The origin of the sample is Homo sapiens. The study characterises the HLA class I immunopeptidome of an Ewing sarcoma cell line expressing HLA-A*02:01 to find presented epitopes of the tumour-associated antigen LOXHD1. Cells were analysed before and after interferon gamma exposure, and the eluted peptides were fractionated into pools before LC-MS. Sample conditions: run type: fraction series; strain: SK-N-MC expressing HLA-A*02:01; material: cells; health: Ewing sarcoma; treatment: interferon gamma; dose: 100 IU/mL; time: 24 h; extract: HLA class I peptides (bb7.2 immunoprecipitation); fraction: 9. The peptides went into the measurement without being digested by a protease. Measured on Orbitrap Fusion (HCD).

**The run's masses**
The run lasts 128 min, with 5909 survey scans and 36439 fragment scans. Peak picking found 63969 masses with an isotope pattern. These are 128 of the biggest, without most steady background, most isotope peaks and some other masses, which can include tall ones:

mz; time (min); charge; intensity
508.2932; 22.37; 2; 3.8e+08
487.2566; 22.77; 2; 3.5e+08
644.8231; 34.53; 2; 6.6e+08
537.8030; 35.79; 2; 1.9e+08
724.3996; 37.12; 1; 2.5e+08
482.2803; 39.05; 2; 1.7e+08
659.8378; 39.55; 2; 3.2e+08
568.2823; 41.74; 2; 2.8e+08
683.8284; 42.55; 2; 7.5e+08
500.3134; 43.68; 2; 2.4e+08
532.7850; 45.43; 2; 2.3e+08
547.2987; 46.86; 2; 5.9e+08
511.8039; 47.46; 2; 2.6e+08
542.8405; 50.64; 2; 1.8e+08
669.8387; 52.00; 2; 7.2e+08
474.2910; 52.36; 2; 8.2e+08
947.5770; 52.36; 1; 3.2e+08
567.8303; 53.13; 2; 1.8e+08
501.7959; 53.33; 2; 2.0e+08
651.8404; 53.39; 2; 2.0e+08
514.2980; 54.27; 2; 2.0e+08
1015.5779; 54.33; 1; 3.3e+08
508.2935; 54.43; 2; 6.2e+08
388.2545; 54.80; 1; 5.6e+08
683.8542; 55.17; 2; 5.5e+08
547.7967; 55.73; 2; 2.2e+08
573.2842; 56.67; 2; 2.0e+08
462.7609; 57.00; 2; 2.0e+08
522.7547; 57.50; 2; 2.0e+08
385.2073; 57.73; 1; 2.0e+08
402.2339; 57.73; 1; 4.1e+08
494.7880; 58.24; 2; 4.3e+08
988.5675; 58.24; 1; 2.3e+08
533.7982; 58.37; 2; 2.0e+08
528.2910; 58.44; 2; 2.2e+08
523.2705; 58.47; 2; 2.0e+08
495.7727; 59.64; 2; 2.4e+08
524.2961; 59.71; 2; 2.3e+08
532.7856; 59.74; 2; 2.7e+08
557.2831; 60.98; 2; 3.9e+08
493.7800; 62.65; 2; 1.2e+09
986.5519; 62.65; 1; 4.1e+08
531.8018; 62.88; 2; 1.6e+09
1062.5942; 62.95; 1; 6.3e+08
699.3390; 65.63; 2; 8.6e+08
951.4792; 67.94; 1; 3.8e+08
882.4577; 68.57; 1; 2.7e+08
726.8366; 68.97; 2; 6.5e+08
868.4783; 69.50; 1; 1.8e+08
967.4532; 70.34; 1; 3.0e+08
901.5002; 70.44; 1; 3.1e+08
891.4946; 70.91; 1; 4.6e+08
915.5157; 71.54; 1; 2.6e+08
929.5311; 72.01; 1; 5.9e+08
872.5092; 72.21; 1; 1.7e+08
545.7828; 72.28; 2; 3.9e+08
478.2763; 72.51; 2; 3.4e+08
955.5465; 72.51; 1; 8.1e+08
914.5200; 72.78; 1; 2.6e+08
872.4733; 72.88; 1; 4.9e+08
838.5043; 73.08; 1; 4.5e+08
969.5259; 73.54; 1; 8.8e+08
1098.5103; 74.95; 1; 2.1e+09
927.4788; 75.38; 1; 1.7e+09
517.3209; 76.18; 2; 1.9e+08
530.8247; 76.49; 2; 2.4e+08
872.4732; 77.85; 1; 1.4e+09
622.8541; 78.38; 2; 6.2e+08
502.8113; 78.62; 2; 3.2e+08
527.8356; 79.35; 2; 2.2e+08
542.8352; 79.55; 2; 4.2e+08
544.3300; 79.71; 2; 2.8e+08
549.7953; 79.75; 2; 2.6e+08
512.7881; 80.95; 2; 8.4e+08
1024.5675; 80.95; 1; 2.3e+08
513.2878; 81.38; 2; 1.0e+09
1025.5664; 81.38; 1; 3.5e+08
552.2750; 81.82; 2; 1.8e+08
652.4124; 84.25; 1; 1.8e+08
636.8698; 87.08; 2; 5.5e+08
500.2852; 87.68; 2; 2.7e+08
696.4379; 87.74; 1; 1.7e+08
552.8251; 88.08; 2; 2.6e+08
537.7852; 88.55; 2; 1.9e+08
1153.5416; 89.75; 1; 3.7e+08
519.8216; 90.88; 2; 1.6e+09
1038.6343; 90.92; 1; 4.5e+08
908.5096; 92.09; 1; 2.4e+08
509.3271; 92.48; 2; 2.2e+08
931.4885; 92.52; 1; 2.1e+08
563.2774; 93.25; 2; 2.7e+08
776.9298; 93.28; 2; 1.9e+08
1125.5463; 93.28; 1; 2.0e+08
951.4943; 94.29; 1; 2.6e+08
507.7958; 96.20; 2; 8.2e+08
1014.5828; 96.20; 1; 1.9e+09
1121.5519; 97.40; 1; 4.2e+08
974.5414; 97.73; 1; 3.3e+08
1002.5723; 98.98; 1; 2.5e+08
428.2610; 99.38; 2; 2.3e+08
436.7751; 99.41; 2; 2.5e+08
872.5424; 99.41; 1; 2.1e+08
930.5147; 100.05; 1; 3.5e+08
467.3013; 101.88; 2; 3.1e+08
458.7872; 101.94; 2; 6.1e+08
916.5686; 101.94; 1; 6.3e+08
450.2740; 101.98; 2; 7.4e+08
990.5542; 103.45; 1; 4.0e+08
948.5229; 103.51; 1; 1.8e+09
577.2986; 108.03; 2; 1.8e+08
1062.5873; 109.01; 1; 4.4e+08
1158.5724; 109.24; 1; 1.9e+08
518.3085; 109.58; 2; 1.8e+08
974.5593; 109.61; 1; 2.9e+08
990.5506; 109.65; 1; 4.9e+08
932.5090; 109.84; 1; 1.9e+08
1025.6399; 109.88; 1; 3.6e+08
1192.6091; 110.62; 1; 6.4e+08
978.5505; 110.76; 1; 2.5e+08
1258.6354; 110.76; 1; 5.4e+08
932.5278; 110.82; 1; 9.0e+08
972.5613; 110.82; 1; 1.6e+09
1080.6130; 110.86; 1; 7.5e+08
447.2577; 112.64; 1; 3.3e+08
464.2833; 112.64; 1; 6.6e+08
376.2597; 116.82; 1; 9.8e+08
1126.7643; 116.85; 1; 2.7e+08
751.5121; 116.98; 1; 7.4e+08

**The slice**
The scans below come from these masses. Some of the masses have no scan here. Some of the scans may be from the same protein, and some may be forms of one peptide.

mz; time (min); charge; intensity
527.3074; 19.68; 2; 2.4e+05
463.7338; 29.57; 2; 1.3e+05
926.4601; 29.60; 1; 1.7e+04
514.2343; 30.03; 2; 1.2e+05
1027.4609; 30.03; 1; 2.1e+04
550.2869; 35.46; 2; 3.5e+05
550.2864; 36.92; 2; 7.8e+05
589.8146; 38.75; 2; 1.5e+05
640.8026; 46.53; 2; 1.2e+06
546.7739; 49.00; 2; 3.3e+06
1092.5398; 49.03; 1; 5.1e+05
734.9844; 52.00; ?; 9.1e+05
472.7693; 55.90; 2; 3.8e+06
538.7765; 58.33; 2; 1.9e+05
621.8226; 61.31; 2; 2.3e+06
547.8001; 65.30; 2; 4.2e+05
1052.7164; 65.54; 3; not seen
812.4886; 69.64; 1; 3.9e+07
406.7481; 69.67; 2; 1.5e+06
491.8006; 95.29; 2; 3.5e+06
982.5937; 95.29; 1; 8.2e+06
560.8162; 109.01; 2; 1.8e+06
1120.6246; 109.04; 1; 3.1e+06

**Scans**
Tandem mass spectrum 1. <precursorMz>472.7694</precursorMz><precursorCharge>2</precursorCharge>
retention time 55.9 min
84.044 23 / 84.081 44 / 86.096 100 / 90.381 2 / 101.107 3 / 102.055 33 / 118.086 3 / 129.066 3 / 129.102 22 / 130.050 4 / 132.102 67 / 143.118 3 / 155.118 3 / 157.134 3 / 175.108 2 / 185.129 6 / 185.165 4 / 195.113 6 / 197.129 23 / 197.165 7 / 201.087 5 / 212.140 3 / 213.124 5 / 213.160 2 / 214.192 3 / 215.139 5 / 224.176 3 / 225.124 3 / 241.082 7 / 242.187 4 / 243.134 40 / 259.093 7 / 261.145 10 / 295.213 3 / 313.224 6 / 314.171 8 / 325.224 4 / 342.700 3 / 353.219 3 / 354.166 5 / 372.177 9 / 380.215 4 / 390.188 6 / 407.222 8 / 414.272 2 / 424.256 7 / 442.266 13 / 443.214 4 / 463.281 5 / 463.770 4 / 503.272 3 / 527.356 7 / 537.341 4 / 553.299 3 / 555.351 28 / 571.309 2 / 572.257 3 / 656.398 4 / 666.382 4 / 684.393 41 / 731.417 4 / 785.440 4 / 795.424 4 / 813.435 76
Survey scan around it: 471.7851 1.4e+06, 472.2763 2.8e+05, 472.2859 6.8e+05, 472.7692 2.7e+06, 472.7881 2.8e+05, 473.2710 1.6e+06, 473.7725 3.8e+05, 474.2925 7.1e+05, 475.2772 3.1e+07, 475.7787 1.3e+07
Peak labels: -
Plausible peptides: not identified

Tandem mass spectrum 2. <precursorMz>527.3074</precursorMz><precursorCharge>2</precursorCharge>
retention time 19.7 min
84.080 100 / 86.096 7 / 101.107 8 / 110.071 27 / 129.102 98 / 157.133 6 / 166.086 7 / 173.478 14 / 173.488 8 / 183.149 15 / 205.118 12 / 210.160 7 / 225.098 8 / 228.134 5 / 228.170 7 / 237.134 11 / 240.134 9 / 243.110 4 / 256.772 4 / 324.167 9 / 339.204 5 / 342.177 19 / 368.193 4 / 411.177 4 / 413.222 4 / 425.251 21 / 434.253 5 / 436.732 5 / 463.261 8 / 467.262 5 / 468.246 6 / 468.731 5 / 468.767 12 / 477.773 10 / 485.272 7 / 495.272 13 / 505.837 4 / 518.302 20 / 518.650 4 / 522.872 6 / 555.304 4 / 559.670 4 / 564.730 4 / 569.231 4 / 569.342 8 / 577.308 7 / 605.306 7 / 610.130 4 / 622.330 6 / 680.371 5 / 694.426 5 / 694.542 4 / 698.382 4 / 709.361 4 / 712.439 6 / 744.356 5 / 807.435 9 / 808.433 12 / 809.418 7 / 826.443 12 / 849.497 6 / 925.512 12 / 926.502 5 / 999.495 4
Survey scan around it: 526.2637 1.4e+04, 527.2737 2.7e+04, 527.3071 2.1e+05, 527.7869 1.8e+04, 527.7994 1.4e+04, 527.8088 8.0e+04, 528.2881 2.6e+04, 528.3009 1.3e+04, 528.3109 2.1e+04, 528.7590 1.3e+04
Peak labels:
y2 +SV 205.118
y3 +H 342.177
y5 +KV 569.342
y6 +E 698.382
y7 +Q 826.443
y8 +V 925.512
y8 2+ 463.261
b2 +KV 228.170
b4 +QE 485.272
b6 +KV 712.439
b7 +H 849.497
b7 2+ 425.251
b8 2+ +S 468.767
y3-H2O 324.167
y6-H2O 680.371
y7-H2O 808.433
y7-NH3 809.418
b2-H2O 210.160
b3-NH3 339.204
b4-H2O 467.262
b4-NH3 468.246
b6-H2O 694.426
a1 101.107
p-H2O 2+ 518.302
immonium K-NH3 84.080
immonium H 110.071
Plausible peptides:
1. KVQEKVHSV 0.99

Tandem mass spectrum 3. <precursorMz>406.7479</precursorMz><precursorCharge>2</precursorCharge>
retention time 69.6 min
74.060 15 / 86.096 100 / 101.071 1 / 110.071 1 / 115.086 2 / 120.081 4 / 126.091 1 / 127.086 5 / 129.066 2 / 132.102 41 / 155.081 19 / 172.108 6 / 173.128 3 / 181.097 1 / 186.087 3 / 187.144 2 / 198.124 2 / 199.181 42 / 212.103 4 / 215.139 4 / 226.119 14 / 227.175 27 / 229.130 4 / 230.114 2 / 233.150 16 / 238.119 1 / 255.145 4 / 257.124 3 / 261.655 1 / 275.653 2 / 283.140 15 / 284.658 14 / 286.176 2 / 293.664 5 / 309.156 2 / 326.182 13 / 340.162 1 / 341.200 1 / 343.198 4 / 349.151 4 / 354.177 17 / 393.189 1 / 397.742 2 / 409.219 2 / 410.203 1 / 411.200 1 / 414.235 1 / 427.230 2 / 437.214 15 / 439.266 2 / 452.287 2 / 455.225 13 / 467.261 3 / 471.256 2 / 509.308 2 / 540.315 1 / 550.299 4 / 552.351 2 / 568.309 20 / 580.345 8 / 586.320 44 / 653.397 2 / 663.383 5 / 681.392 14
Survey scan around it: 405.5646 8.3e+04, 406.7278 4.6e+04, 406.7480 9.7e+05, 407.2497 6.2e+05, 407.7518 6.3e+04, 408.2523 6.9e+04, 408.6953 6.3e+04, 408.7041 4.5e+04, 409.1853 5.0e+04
Peak labels:
y1 +L 132.102
y2 +T 233.150
y7 586.320
b2 +LL 227.175
b5 +PGA 452.287
b6 +G 509.308
b7 +A 580.345
b8 +T 681.392
y2-H2O 215.139
y3-H2O 286.176
y4-H2O 343.198
y5-H2O 414.235
y6-H2O 471.256
y7-H2O 568.309
b8-H2O 663.383
a2 199.181
a7 552.351
a8 653.397
p-H2O 2+ 397.742
internal GA-CO 101.071
internal PG-CO 127.086
internal GA 129.066
internal PG 155.081
internal GAG 186.087
internal GAT-H2O 212.103
internal PGA 226.119
internal GAT 230.114
internal GAGA 257.124
internal PGAG 283.140
internal PGAGA 354.177
internal PGAGAT 455.225
immonium T 74.060
immonium L/I 86.096
Plausible peptides:
1. LLPGAGATL 0.99

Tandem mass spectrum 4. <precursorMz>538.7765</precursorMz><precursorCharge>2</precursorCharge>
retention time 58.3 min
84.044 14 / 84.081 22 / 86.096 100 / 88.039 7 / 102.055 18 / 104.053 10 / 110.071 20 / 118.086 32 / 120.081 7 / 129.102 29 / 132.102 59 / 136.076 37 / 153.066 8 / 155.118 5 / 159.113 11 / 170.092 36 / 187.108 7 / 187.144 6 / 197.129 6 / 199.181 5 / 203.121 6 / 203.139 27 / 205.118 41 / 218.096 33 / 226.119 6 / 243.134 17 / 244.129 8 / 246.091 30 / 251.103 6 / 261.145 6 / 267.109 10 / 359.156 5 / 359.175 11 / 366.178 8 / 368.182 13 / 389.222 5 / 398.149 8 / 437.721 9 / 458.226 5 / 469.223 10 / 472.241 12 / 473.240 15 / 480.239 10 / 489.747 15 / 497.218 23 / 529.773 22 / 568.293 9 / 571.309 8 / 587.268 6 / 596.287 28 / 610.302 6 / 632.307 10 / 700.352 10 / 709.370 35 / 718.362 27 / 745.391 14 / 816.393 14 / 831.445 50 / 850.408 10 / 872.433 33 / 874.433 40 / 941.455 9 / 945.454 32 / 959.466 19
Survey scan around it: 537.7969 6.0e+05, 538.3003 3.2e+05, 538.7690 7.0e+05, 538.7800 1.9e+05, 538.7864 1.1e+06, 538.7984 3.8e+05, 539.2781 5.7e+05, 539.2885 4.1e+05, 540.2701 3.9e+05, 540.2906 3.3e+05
Peak labels:
y1 +V 118.086
y2 +S 205.118
y3 +Y 368.182
b4 497.218
b5 +V 596.287
b6 +I 709.370
b7 +Y 872.433
b8 +S 959.466
b8 2+ 480.239
y2-H2O 187.108
b8-H2O 941.455
a2 203.121
a4 469.223
a5 568.293
p-H2O 2+ 529.773
internal EHV 366.178
internal MEH 398.149
immonium E-H2O 84.044
immonium L/I 86.096
immonium E 102.055
immonium M 104.053
immonium H 110.071
immonium Y 136.076
Plausible peptides:
1. VMEHVIYSV 0.99

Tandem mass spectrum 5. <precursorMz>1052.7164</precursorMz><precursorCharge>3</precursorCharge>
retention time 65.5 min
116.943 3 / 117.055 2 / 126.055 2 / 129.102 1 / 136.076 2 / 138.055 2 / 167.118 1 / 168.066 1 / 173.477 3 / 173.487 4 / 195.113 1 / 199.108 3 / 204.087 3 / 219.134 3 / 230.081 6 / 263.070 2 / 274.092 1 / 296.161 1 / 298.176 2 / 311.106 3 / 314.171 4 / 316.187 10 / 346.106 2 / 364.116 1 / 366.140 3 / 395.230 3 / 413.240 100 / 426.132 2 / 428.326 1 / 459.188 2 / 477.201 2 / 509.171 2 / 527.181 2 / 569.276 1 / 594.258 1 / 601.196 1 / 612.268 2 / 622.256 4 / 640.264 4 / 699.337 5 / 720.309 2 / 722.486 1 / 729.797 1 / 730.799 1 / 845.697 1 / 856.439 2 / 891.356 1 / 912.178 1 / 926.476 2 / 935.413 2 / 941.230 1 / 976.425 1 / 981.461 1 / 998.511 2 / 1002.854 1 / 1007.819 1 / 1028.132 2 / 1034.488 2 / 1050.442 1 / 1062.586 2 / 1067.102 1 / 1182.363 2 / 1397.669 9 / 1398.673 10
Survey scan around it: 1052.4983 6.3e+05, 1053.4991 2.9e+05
Peak labels: -
Plausible peptides: no reliable match

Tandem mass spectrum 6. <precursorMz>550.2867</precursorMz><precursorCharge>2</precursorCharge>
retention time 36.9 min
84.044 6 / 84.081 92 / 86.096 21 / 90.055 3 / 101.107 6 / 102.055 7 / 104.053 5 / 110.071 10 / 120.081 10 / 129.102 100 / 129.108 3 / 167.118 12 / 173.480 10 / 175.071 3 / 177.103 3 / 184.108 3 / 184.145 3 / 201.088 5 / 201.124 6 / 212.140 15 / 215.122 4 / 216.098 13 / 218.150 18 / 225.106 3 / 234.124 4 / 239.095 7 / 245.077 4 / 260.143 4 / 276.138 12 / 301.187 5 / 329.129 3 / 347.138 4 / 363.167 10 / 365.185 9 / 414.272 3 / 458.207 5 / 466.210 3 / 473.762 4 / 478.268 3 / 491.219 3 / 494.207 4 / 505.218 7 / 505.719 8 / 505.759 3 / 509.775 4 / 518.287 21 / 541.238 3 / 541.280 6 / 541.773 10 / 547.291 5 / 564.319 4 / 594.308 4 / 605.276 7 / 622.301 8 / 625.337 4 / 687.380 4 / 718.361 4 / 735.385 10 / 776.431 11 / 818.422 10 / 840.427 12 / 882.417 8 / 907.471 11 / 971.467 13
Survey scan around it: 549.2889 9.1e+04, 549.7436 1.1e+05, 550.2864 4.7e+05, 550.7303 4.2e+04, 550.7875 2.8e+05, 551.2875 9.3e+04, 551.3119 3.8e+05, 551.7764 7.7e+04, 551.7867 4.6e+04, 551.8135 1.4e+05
Peak labels:
y1 +A 90.055
y2 +K 218.150
y3 +M[+15.9949] 365.185
y4 +I 478.268
y5 +F 625.337
y7 +TN 840.427
y8 +M 971.467
b2 +KM 260.143
b5 +TNF 622.301
b6 +I 735.385
b7 +M[+15.9949] 882.417
b8 2+ +K 505.759
y2-NH3 201.124
y3-CH4SO 301.187
y4-CH4SO 414.272
y7-CH4SO 776.431
y8-CH4SO 907.471
b4-NH3 458.207
b5-NH3 605.276
b6-NH3 718.361
b7-CH4SO 818.422
a1 101.107
a5 594.308
p-CH4SO 2+ 518.287
p-H2O 2+ 541.280
p-NH3 2+ 541.773
internal MTN-H2O 329.129
internal MTN 347.138
internal TNF 363.167
internal MTNF 494.207
immonium K-NH3 84.081
immonium L/I 86.096
immonium M 104.053
immonium F 120.081
Plausible peptides:
1. KMTNFIM[+15.9949]KA 0.99

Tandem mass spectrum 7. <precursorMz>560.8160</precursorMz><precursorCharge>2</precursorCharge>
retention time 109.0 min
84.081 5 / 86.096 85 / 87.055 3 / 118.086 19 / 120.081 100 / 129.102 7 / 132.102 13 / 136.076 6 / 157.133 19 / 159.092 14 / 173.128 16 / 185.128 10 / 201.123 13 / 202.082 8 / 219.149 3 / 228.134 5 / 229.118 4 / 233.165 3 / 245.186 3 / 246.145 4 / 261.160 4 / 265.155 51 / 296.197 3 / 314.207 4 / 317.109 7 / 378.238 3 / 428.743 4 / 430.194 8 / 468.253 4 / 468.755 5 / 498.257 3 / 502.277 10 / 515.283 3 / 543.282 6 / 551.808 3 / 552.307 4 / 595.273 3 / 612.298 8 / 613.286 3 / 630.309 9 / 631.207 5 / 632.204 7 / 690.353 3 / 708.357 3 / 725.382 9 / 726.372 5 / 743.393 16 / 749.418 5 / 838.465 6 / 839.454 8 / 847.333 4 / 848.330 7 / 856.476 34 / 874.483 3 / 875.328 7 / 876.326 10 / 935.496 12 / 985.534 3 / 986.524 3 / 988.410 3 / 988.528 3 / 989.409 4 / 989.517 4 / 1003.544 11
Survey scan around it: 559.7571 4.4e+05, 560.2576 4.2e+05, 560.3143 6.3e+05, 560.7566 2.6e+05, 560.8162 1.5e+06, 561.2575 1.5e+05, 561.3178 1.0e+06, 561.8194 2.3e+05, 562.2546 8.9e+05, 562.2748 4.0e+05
Peak labels:
y1 +V 118.086
y2 +F 265.155
y3 +I 378.238
b2 +SL 201.123
b3 +I 314.207
b5 +NS 515.283
b6 +D 630.309
b7 +I 743.393
b8 +I 856.476
b9 +F 1003.544
b3-H2O 296.197
b5-NH3 498.257
b6-H2O 612.298
b6-NH3 613.286
b7-H2O 725.382
b7-NH3 726.372
b8-H2O 838.465
b8-NH3 839.454
b9-H2O 985.534
b9-NH3 986.524
a2 173.128
p-H2O 2+ 551.808
p-NH3 2+ 552.307
internal NS 202.082
internal IN 228.134
internal DI 229.118
internal IF-CO 233.165
internal IF 261.160
internal NSD 317.109
internal INSD 430.194
immonium L/I 86.096
immonium N 87.055
immonium F 120.081
Plausible peptides:
1. SLINSDIIFV 0.99
Another precursor seems to contribute: ALWDKLFNL (2+, m/z 560.31): y1 132.102, b2 185.128, y2 246.145, y6 749.418, b7 874.483, y7 935.496, b8 988.528

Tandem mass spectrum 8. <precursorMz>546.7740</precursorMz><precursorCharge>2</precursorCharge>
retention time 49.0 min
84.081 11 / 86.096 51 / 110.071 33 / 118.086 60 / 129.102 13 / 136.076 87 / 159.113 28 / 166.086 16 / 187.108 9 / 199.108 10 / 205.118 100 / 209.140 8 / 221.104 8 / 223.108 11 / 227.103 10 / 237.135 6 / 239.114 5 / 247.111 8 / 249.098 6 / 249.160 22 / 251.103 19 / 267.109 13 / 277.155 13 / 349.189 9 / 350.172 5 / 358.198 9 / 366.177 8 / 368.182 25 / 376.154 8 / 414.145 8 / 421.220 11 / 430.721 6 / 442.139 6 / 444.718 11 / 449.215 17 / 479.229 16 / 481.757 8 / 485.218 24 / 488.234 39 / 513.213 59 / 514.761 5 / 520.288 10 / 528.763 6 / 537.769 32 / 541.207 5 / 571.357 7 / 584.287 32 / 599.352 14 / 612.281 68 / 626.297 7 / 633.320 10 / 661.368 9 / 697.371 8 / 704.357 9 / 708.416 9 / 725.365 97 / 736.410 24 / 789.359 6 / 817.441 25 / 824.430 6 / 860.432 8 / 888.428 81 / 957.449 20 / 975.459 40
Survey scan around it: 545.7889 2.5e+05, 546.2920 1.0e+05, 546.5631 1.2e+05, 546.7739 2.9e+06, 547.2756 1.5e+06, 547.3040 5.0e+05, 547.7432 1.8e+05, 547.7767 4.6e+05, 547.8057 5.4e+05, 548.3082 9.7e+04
Compared with scan 4, this peptide measures about 15.99 Da heavier. The peaks in common include that scan's y1, y2 and y3. Moved by the same mass: that scan's b4 to 513.213, b5 to 612.281, b6 to 725.365, b7 to 888.428, b8 to 975.459.
Peak labels:
y1 +V 118.086
y2 +S 205.118
y3 +Y 368.182
b2 +VM[+15.9949] 247.111
b3 +E 376.154
b4 +H 513.213
b5 +V 612.281
b6 +I 725.365
b7 +Y 888.428
b7 2+ 444.718
b8 +S 975.459
b8 2+ 488.234
y2-H2O 187.108
y3-H2O 350.172
b4-CH4SO 449.215
b6-CH4SO 661.368
b7-CH4SO 824.430
b8-H2O 957.449
b8-H2O 2+ 479.229
a4 485.218
a5 584.287
a6 697.371
a7 860.432
p-H2O 2+ 537.769
internal HV-CO 209.140
internal YS-CO 223.108
internal HV 237.135
internal EH-CO 239.114
internal EH-H2O 249.098
internal IY-CO 249.160
internal YS 251.103
internal EH 267.109
internal IY 277.155
internal EHV 366.177
internal M[+15.9949]EH 414.145
immonium L/I 86.096
immonium H 110.071
immonium Y 136.076
Plausible peptides:
1. VM[+15.9949]EHVIYSV 0.99

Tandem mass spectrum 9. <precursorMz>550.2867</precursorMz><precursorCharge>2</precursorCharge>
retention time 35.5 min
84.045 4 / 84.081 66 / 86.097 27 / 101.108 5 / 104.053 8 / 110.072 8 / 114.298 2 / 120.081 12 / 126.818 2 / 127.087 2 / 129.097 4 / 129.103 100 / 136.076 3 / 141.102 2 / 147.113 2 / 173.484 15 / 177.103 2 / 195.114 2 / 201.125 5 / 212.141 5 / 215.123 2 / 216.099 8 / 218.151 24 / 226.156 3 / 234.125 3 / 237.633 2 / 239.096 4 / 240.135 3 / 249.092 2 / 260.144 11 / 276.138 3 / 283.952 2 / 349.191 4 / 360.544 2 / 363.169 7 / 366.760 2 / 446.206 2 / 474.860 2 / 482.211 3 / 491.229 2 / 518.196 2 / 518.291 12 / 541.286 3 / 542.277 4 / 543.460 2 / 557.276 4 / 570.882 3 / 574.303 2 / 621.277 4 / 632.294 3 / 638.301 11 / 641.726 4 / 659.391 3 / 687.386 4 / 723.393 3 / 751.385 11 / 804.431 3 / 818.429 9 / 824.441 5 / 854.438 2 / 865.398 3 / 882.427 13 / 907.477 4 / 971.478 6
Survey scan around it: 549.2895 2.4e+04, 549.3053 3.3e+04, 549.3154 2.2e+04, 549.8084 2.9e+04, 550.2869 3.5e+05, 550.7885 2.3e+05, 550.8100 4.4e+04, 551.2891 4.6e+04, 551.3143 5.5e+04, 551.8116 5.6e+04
Same precursor as scan 6. A modification may sit on another residue here, which would move the fragments between the two sites. The peaks in common include scan 6's b7, y2 and y8.
Peak labels:
y2 +KA 218.151
y3 +M 349.191
y6 +NFI 723.393
y7 +T 824.441
y8 +M[+15.9949] 971.478
b2 +KM[+15.9949] 276.138
b4 +TN 491.229
b5 +F 638.301
b6 +I 751.385
b7 +M 882.427
y2-NH3 201.125
y8-CH4SO 907.477
b2-CH4SO 212.141
b5-CH4SO 574.303
b5-NH3 621.277
b6-CH4SO 687.386
b7-CH4SO 818.429
b7-NH3 865.398
a1 101.108
p-CH4SO 2+ 518.291
p-H2O 2+ 541.286
internal TNF 363.169
immonium K-NH3 84.081
immonium L/I 86.097
immonium M 104.053
immonium F 120.081
Plausible peptides:
1. KM[+15.9949]TNFIMKA 0.99

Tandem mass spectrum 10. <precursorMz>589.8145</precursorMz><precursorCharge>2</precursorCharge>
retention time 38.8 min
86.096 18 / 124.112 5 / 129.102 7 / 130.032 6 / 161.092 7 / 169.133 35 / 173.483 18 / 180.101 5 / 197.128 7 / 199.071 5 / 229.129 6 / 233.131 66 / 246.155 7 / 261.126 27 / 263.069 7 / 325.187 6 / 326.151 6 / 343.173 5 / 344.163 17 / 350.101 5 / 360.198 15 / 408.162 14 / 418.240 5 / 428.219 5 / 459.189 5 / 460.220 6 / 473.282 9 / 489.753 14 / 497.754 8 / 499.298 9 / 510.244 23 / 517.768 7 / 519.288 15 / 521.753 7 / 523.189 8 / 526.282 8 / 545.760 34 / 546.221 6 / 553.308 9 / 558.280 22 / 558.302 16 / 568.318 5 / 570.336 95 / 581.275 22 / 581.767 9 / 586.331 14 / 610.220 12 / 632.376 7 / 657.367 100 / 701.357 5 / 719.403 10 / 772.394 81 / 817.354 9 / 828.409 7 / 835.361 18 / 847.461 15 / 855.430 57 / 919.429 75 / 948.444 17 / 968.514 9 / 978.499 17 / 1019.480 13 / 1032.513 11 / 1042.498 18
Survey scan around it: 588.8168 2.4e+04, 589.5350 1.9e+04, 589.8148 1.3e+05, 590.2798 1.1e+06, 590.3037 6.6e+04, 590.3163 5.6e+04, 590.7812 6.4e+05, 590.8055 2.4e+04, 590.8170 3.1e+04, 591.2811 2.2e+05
Peak labels:
y4 418.240
y5 +T 519.288
y6 +I 632.376
y7 +S 719.403
y8 +Q 847.461
y9 2+ +M[+15.9949] 497.754
b4 460.220
immonium L/I 86.096
Plausible peptides:
1. ALM[+15.9949]QSITGRSV 0.90

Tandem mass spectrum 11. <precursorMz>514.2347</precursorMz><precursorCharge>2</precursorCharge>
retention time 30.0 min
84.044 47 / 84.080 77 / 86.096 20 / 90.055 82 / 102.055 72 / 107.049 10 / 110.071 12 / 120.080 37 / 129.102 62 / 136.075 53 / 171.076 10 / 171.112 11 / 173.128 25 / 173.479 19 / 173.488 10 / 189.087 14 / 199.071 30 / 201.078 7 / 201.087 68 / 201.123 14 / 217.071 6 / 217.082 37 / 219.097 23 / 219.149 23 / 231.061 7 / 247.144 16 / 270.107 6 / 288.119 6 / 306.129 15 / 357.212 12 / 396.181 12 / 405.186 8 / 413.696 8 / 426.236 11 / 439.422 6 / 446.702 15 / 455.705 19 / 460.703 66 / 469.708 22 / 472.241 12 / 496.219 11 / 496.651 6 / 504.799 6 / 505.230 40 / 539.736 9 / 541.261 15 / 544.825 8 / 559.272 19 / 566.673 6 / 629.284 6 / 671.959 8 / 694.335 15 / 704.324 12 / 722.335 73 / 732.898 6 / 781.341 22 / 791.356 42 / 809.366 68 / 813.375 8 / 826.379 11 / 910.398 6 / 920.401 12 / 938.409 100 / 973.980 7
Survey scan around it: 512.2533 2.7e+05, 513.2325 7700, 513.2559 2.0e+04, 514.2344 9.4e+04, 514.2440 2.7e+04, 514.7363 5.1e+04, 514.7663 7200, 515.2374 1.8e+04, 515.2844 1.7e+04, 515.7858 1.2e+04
Peak labels:
y1 +A 90.055
y2 +E 219.097
y3 +S 306.129
b3 +KLD 357.212
b4 +D 472.241
b5 +S 559.272
b6 +Y 722.335
b7 +S 809.366
b7 2+ 405.186
b8 +E 938.409
b8 2+ 469.708
y2-H2O 201.087
y3-H2O 288.119
b5-H2O 541.261
b6-H2O 704.324
b7-H2O 791.356
b7-H2O 2+ 396.181
b8-H2O 920.401
b8-H2O 2+ 460.703
a6 694.335
p-H2O 2+ 505.230
internal SE-CO 189.087
internal SE-H2O 199.071
internal SE 217.082
internal DD 231.061
immonium E-H2O 84.044
immonium K-NH3 84.080
immonium L/I 86.096
immonium E 102.055
immonium Y 136.075
Plausible peptides:
1. KLDDSYSEA 0.99

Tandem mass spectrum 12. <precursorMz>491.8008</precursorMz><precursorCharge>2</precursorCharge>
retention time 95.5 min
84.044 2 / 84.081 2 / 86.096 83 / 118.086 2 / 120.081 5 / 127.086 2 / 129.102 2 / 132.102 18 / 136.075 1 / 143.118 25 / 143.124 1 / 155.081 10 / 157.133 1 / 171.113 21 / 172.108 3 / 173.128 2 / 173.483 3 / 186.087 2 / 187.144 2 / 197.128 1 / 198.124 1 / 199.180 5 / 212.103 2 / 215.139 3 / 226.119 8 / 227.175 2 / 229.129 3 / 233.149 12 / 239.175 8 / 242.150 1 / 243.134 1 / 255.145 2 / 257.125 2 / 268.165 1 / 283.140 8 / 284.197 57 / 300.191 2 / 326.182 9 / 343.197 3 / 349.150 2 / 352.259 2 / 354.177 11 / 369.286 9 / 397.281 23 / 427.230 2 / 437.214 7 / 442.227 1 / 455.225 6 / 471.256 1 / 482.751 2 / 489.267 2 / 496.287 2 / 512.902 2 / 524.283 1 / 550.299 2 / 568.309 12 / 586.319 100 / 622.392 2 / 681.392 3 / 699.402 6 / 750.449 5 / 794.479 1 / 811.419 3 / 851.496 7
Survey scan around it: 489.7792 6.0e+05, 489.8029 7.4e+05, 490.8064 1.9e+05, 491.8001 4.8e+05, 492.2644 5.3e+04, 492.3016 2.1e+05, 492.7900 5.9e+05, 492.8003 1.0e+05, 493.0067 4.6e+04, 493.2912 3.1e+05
Relative to scan 3, the neutral mass is about 170.11 Da heavier. Shared peaks include scan 3's y1, y2 and y7. Shifted by that mass: scan 3's b2 to 397.281 (b4 here), b5 to 622.392 (b7 here), b7 to 750.449 (b9 here), b8 to 851.496 (b10 here).
Peak labels:
y1 +L 132.102
y2 +T 233.149
y6 489.267
y7 +P 586.319
y8 +L 699.402
b2 +GL 171.113
b3 +L 284.197
b4 +L 397.281
b7 +PGA 622.392
b9 +GA 750.449
b10 +T 851.496
y2-H2O 215.139
y4-H2O 343.197
y6-H2O 471.256
y7-H2O 568.309
y8-H2O 681.392
y9-H2O 794.479
a2 143.118
a4 369.286
internal PG-CO 127.086
internal PG 155.081
internal GAG 186.087
internal LL-CO 199.180
internal PGA 226.119
internal LL 227.175
internal GAGA 257.125
internal LPG 268.165
internal PGAG 283.140
internal PGAGA 354.177
internal PGAGAT 455.225
immonium L/I 86.096
Plausible peptides:
1. GLLLPGAGATL 0.99

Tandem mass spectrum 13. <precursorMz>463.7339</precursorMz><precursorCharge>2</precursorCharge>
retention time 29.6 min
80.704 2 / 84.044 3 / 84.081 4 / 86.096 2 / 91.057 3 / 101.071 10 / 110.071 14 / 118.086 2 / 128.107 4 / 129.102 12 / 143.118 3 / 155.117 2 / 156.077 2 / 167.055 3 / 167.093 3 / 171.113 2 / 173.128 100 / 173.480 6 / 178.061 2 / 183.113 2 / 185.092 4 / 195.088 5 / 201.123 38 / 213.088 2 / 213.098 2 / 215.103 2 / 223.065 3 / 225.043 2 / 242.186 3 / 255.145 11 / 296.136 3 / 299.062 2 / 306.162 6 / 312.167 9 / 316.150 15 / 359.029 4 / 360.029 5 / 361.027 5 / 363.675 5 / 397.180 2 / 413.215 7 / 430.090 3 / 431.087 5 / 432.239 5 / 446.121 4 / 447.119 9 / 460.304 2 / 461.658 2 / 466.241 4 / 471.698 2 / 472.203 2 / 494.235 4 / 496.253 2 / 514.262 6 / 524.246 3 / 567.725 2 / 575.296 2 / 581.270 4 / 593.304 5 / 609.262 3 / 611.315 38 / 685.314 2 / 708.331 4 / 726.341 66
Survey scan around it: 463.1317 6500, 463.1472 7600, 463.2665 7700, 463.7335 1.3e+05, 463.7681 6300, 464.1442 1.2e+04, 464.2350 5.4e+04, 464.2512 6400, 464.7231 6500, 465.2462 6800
Peak labels:
y1 +V 118.086
y2 +H 255.145
y3 +G 312.167
y4 +T 413.215
y5 +T 514.262
y6 +P 611.315
y6 2+ 306.162
y7 +D 726.341
y7 2+ 363.675
b2 +TV 201.123
b3 +D 316.150
y5-H2O 496.253
y6-H2O 593.304
y7-H2O 708.331
b2-H2O 183.113
a2 173.128
internal GH-CO 167.093
internal DP-CO 185.092
internal GH 195.088
internal DP 213.088
internal VD 215.103
internal TGH 296.136
internal PTTGH 494.235
immonium H 110.071
Plausible peptides:
1. TVDPTTGHV 0.99

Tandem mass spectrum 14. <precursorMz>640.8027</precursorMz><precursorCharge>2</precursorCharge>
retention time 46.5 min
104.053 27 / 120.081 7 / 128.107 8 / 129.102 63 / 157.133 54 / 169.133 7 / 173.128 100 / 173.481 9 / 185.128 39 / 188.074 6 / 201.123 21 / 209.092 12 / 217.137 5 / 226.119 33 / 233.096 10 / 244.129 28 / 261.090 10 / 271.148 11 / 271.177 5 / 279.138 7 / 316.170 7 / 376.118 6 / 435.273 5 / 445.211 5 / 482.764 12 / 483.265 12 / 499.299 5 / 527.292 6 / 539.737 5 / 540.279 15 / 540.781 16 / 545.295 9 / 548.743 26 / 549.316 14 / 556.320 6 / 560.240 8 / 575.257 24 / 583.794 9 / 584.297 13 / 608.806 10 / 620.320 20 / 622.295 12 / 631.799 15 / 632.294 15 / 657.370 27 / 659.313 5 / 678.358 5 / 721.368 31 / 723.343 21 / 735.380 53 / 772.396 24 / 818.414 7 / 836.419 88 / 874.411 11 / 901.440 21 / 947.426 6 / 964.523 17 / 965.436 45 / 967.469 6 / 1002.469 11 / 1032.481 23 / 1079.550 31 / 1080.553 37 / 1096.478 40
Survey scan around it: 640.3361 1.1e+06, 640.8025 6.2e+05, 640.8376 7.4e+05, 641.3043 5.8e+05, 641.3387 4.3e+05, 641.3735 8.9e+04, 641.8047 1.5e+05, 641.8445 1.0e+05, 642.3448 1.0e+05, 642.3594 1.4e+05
Peak labels:
y2 +M[+15.9949]L 279.138
y5 +GRQ 620.320
y6 +T 721.368
y8 +ED 965.436
y9 +M 1096.478
y9 2+ 548.743
b2 +AL 185.128
b3 +M 316.170
b4 +E 445.211
b5 +D 560.240
b8 +TGR 874.411
b9 +Q 1002.469
b10 2+ +M[+15.9949] 575.257
y4-CH4SO 499.299
y5-CH4SO 556.320
y6-CH4SO 657.370
y7-CH4SO 772.396
y8-CH4SO 901.440
y8-H2O 947.426
y9-CH4SO 1032.481
y9-H2O 2+ 539.737
a2 157.133
p-CH4SO 2+ 608.806
p-H2O 2+ 631.799
p-NH3 2+ 632.294
internal MED 376.118
immonium M 104.053
Plausible peptides:
1. ALMEDTGRQM[+15.9949]L 0.99
Another precursor seems to contribute: SIDKTGENFRL (2+, m/z 640.34): b2 201.123, y3 435.273, b5 545.295, y4 549.316, y5 678.358, y6 735.380, y8 964.523, y9 1079.550

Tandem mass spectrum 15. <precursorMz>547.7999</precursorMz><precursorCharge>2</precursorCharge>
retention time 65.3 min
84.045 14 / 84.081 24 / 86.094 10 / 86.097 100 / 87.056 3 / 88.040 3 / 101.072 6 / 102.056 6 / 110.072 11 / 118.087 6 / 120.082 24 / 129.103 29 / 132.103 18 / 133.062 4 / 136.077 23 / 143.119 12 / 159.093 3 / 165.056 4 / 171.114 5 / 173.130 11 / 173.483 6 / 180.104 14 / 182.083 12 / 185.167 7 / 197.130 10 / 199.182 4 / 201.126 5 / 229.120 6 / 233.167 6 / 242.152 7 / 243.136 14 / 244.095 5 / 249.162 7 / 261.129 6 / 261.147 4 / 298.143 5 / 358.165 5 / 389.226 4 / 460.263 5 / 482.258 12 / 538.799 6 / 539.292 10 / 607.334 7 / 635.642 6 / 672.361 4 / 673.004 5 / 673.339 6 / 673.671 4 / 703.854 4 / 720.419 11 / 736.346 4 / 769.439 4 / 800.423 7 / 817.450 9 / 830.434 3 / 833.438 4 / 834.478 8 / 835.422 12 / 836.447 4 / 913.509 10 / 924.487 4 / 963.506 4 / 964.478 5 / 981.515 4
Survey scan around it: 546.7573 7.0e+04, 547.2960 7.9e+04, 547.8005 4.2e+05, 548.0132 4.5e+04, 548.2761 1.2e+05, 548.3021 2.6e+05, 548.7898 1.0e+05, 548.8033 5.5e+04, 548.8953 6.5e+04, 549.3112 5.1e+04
Peak labels:
y1 +L 132.103
y7 834.478
y8 +M[+15.9949] 981.515
b2 +LM[+15.9949] 261.129
b3 +K 389.226
b4 +A 460.263
b5 +F 607.334
b6 +I 720.419
b8 +DQ 963.506
b8 2+ 482.258
y2-H2O 242.152
y2-NH3 243.136
y3-NH3 358.165
y7-NH3 817.450
b2-CH4SO 197.130
p-H2O 2+ 538.799
p-NH3 2+ 539.292
internal ID-CO 201.126
internal ID 229.120
internal DQ 244.095
immonium Q-NH3 84.045
immonium K-NH3 84.081
immonium L/I 86.097
immonium D 88.040
immonium Q 101.072
immonium F 120.082
Plausible peptides:
1. LM[+15.9949]KAFIDQL 0.99

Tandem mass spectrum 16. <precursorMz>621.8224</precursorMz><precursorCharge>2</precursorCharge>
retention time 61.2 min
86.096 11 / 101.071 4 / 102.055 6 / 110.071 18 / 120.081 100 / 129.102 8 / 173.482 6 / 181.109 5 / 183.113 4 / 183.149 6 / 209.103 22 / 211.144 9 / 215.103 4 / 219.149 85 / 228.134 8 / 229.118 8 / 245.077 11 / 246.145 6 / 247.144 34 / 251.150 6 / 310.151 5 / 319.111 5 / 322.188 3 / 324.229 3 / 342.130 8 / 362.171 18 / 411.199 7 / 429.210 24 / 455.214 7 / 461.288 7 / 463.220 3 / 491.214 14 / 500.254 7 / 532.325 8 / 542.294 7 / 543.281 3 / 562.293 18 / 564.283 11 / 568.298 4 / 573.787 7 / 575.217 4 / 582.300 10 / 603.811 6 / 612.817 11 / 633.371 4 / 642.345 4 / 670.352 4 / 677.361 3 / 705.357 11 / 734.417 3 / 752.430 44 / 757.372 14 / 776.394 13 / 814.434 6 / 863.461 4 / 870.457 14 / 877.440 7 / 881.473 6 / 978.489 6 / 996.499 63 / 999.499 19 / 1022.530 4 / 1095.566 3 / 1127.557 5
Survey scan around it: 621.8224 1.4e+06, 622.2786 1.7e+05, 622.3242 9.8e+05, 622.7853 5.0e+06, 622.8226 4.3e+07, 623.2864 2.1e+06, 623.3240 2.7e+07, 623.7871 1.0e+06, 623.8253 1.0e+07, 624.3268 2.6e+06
Peak labels:
y4 429.210
y5 +I 542.294
y7 +PL 752.430
y8 +E 881.473
y9 +D 996.499
y10 +V 1095.566
b2 +FV 247.144
b3 +D 362.171
b4 +E 491.214
b7 +PLI 814.434
b9 +HA 1022.530
b10 2+ +T 562.293
y1-H2O 102.055
y4-H2O 411.199
y7-H2O 734.417
y8-H2O 863.461
y9-H2O 978.489
a2 219.149
a4 463.220
p-H2O 2+ 612.817
internal HA-CO 181.109
internal PL-CO 183.149
internal HA 209.103
internal PL 211.144
internal VD 215.103
internal DE 245.077
internal IH 251.150
internal HAT 310.151
internal IHA 322.188
internal PLI 324.229
internal DEP 342.130
internal DEPL 455.214
internal PLIH 461.288
internal PLIHA 532.325
internal PLIHAT 633.371
immonium L/I 86.096
immonium H 110.071
immonium F 120.081
Plausible peptides:
1. FVDEPLIHATT 0.99

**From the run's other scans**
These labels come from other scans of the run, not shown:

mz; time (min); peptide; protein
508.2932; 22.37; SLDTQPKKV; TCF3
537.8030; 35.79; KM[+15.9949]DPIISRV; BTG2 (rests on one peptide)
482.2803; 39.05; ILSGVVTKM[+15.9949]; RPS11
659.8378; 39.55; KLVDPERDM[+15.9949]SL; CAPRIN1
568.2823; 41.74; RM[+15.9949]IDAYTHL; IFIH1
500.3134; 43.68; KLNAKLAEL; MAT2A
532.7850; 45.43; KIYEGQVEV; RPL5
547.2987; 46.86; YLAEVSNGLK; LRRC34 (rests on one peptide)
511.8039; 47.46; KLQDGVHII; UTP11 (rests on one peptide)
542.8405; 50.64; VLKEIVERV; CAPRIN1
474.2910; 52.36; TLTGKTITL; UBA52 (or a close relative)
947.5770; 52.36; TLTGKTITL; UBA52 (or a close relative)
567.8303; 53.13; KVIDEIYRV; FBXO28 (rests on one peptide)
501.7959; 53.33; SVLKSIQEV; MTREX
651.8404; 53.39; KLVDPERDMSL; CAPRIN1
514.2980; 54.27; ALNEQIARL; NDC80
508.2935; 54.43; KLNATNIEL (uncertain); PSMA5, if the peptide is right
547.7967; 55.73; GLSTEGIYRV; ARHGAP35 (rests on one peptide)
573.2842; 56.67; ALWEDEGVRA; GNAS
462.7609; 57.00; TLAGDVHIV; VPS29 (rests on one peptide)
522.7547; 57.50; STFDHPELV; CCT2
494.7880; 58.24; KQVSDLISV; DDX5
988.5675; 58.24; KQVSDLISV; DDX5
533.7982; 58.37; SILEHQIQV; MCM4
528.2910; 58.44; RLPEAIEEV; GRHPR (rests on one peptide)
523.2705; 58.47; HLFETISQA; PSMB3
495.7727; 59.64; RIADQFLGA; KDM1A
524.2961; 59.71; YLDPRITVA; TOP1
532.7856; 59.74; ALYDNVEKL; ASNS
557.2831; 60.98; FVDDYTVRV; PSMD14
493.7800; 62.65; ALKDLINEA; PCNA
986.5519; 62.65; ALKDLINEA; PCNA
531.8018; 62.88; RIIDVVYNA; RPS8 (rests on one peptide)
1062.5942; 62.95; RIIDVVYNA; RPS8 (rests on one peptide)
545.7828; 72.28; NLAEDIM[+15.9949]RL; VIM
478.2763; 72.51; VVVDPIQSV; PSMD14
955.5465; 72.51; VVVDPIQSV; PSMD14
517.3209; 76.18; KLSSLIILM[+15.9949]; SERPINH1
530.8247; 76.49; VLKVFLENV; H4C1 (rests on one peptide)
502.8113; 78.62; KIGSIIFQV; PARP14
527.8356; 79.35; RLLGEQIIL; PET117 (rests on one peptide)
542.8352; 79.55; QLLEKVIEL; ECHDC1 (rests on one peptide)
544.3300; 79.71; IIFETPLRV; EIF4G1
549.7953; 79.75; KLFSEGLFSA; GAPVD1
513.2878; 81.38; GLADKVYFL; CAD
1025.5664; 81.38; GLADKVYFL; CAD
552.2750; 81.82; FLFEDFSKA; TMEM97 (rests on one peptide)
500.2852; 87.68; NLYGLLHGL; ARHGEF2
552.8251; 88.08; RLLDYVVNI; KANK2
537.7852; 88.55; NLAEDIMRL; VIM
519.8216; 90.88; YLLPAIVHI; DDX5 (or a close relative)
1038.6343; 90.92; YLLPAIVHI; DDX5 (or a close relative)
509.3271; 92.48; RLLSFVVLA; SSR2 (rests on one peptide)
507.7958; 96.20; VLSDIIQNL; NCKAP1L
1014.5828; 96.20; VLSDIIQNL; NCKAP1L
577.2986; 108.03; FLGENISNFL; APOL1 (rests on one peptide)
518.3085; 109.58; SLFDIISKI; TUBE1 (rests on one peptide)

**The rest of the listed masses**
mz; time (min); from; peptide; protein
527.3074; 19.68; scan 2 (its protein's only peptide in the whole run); KVQEKVHSV; ZNF224 (rests on one peptide)
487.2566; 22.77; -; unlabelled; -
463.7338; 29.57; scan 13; TVDPTTGHV; DCHS1
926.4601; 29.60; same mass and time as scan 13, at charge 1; TVDPTTGHV; DCHS1
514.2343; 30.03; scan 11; KLDDSYSEA; KTN1
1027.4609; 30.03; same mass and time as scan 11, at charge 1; KLDDSYSEA; KTN1
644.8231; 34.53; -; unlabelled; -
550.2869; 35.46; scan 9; KM[+15.9949]TNFIMKA; TUT7 (or a close relative)
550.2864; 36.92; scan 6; KMTNFIM[+15.9949]KA; TUT7 (or a close relative)
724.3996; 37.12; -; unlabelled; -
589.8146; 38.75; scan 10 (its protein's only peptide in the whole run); ALM[+15.9949]QSITGRSV; TAF11L12 (or a close relative) (rests on one peptide)
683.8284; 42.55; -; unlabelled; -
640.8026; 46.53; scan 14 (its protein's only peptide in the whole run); ALMEDTGRQM[+15.9949]L; LMLN (rests on one peptide)
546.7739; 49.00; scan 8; VM[+15.9949]EHVIYSV; ANO6
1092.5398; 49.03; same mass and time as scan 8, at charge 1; VM[+15.9949]EHVIYSV; ANO6
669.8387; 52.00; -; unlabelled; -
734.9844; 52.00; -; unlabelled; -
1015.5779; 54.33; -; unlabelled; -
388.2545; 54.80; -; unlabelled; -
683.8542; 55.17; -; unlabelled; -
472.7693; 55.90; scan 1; unlabelled; -
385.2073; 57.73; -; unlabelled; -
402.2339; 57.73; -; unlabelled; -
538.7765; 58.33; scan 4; VMEHVIYSV; ANO6
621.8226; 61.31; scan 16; FVDEPLIHATT; KTN1
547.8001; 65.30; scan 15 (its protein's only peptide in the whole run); LM[+15.9949]KAFIDQL; LACC1 (rests on one peptide)
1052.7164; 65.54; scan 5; unlabelled; -
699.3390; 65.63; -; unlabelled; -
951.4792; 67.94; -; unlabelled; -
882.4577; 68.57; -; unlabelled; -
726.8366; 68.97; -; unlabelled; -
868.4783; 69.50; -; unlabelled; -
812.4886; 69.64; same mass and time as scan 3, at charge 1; LLPGAGATL; DCHS1
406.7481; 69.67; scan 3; LLPGAGATL; DCHS1
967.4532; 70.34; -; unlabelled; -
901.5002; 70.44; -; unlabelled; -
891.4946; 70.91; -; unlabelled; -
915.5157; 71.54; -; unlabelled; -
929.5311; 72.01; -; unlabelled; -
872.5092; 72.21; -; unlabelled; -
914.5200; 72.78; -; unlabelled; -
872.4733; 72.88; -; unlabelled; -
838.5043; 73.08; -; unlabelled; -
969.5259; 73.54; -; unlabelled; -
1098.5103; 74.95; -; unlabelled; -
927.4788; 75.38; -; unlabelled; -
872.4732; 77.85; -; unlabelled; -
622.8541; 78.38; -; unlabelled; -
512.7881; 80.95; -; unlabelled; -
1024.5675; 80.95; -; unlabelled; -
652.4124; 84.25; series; likely an ethoxylated polymer, one of a series 44.026 Da apart in neutral mass; -
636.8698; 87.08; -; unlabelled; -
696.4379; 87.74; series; likely an ethoxylated polymer, one of a series 44.026 Da apart in neutral mass; -
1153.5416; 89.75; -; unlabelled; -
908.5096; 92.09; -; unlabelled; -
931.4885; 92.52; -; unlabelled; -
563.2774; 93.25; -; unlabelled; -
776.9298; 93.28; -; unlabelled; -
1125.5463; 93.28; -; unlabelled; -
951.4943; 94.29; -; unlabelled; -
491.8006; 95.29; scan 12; GLLLPGAGATL; DCHS1
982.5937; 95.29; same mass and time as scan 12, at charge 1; GLLLPGAGATL; DCHS1
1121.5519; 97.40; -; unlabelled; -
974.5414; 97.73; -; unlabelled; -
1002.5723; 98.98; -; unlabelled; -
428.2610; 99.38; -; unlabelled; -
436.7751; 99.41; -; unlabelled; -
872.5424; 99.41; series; likely an ethoxylated polymer, one of a series 44.026 Da apart in neutral mass; -
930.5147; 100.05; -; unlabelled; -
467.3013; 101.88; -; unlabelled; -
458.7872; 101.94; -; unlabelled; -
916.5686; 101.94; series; likely an ethoxylated polymer, one of a series 44.026 Da apart in neutral mass; -
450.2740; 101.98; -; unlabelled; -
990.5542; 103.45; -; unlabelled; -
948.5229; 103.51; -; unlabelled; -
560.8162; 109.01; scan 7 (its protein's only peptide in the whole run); SLINSDIIFV; ANO4 (rests on one peptide)
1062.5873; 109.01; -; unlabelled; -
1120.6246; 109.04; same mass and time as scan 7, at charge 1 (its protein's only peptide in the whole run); SLINSDIIFV; ANO4 (rests on one peptide)
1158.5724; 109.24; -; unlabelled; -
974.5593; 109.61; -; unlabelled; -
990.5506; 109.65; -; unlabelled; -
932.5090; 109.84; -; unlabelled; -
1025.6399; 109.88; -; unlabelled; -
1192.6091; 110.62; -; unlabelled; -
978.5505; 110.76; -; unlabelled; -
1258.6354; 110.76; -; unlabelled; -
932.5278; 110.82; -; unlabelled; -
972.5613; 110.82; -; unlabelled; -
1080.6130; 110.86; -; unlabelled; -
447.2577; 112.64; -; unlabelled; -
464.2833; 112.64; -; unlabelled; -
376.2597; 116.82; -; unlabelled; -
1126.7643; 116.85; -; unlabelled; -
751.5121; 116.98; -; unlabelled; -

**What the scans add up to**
- Scans 3, 12 and 13: 3 peptides of Protocadherin-16 (DCHS1, Q96JQ0). These scans cover residues 942-950 and 3096-3106 of its 3298 residues.
- Scans 11 and 16: 2 peptides of Kinectin (KTN1, Q86UP2). These scans cover residues 222-232 and 1240-1248 of its 1357 residues.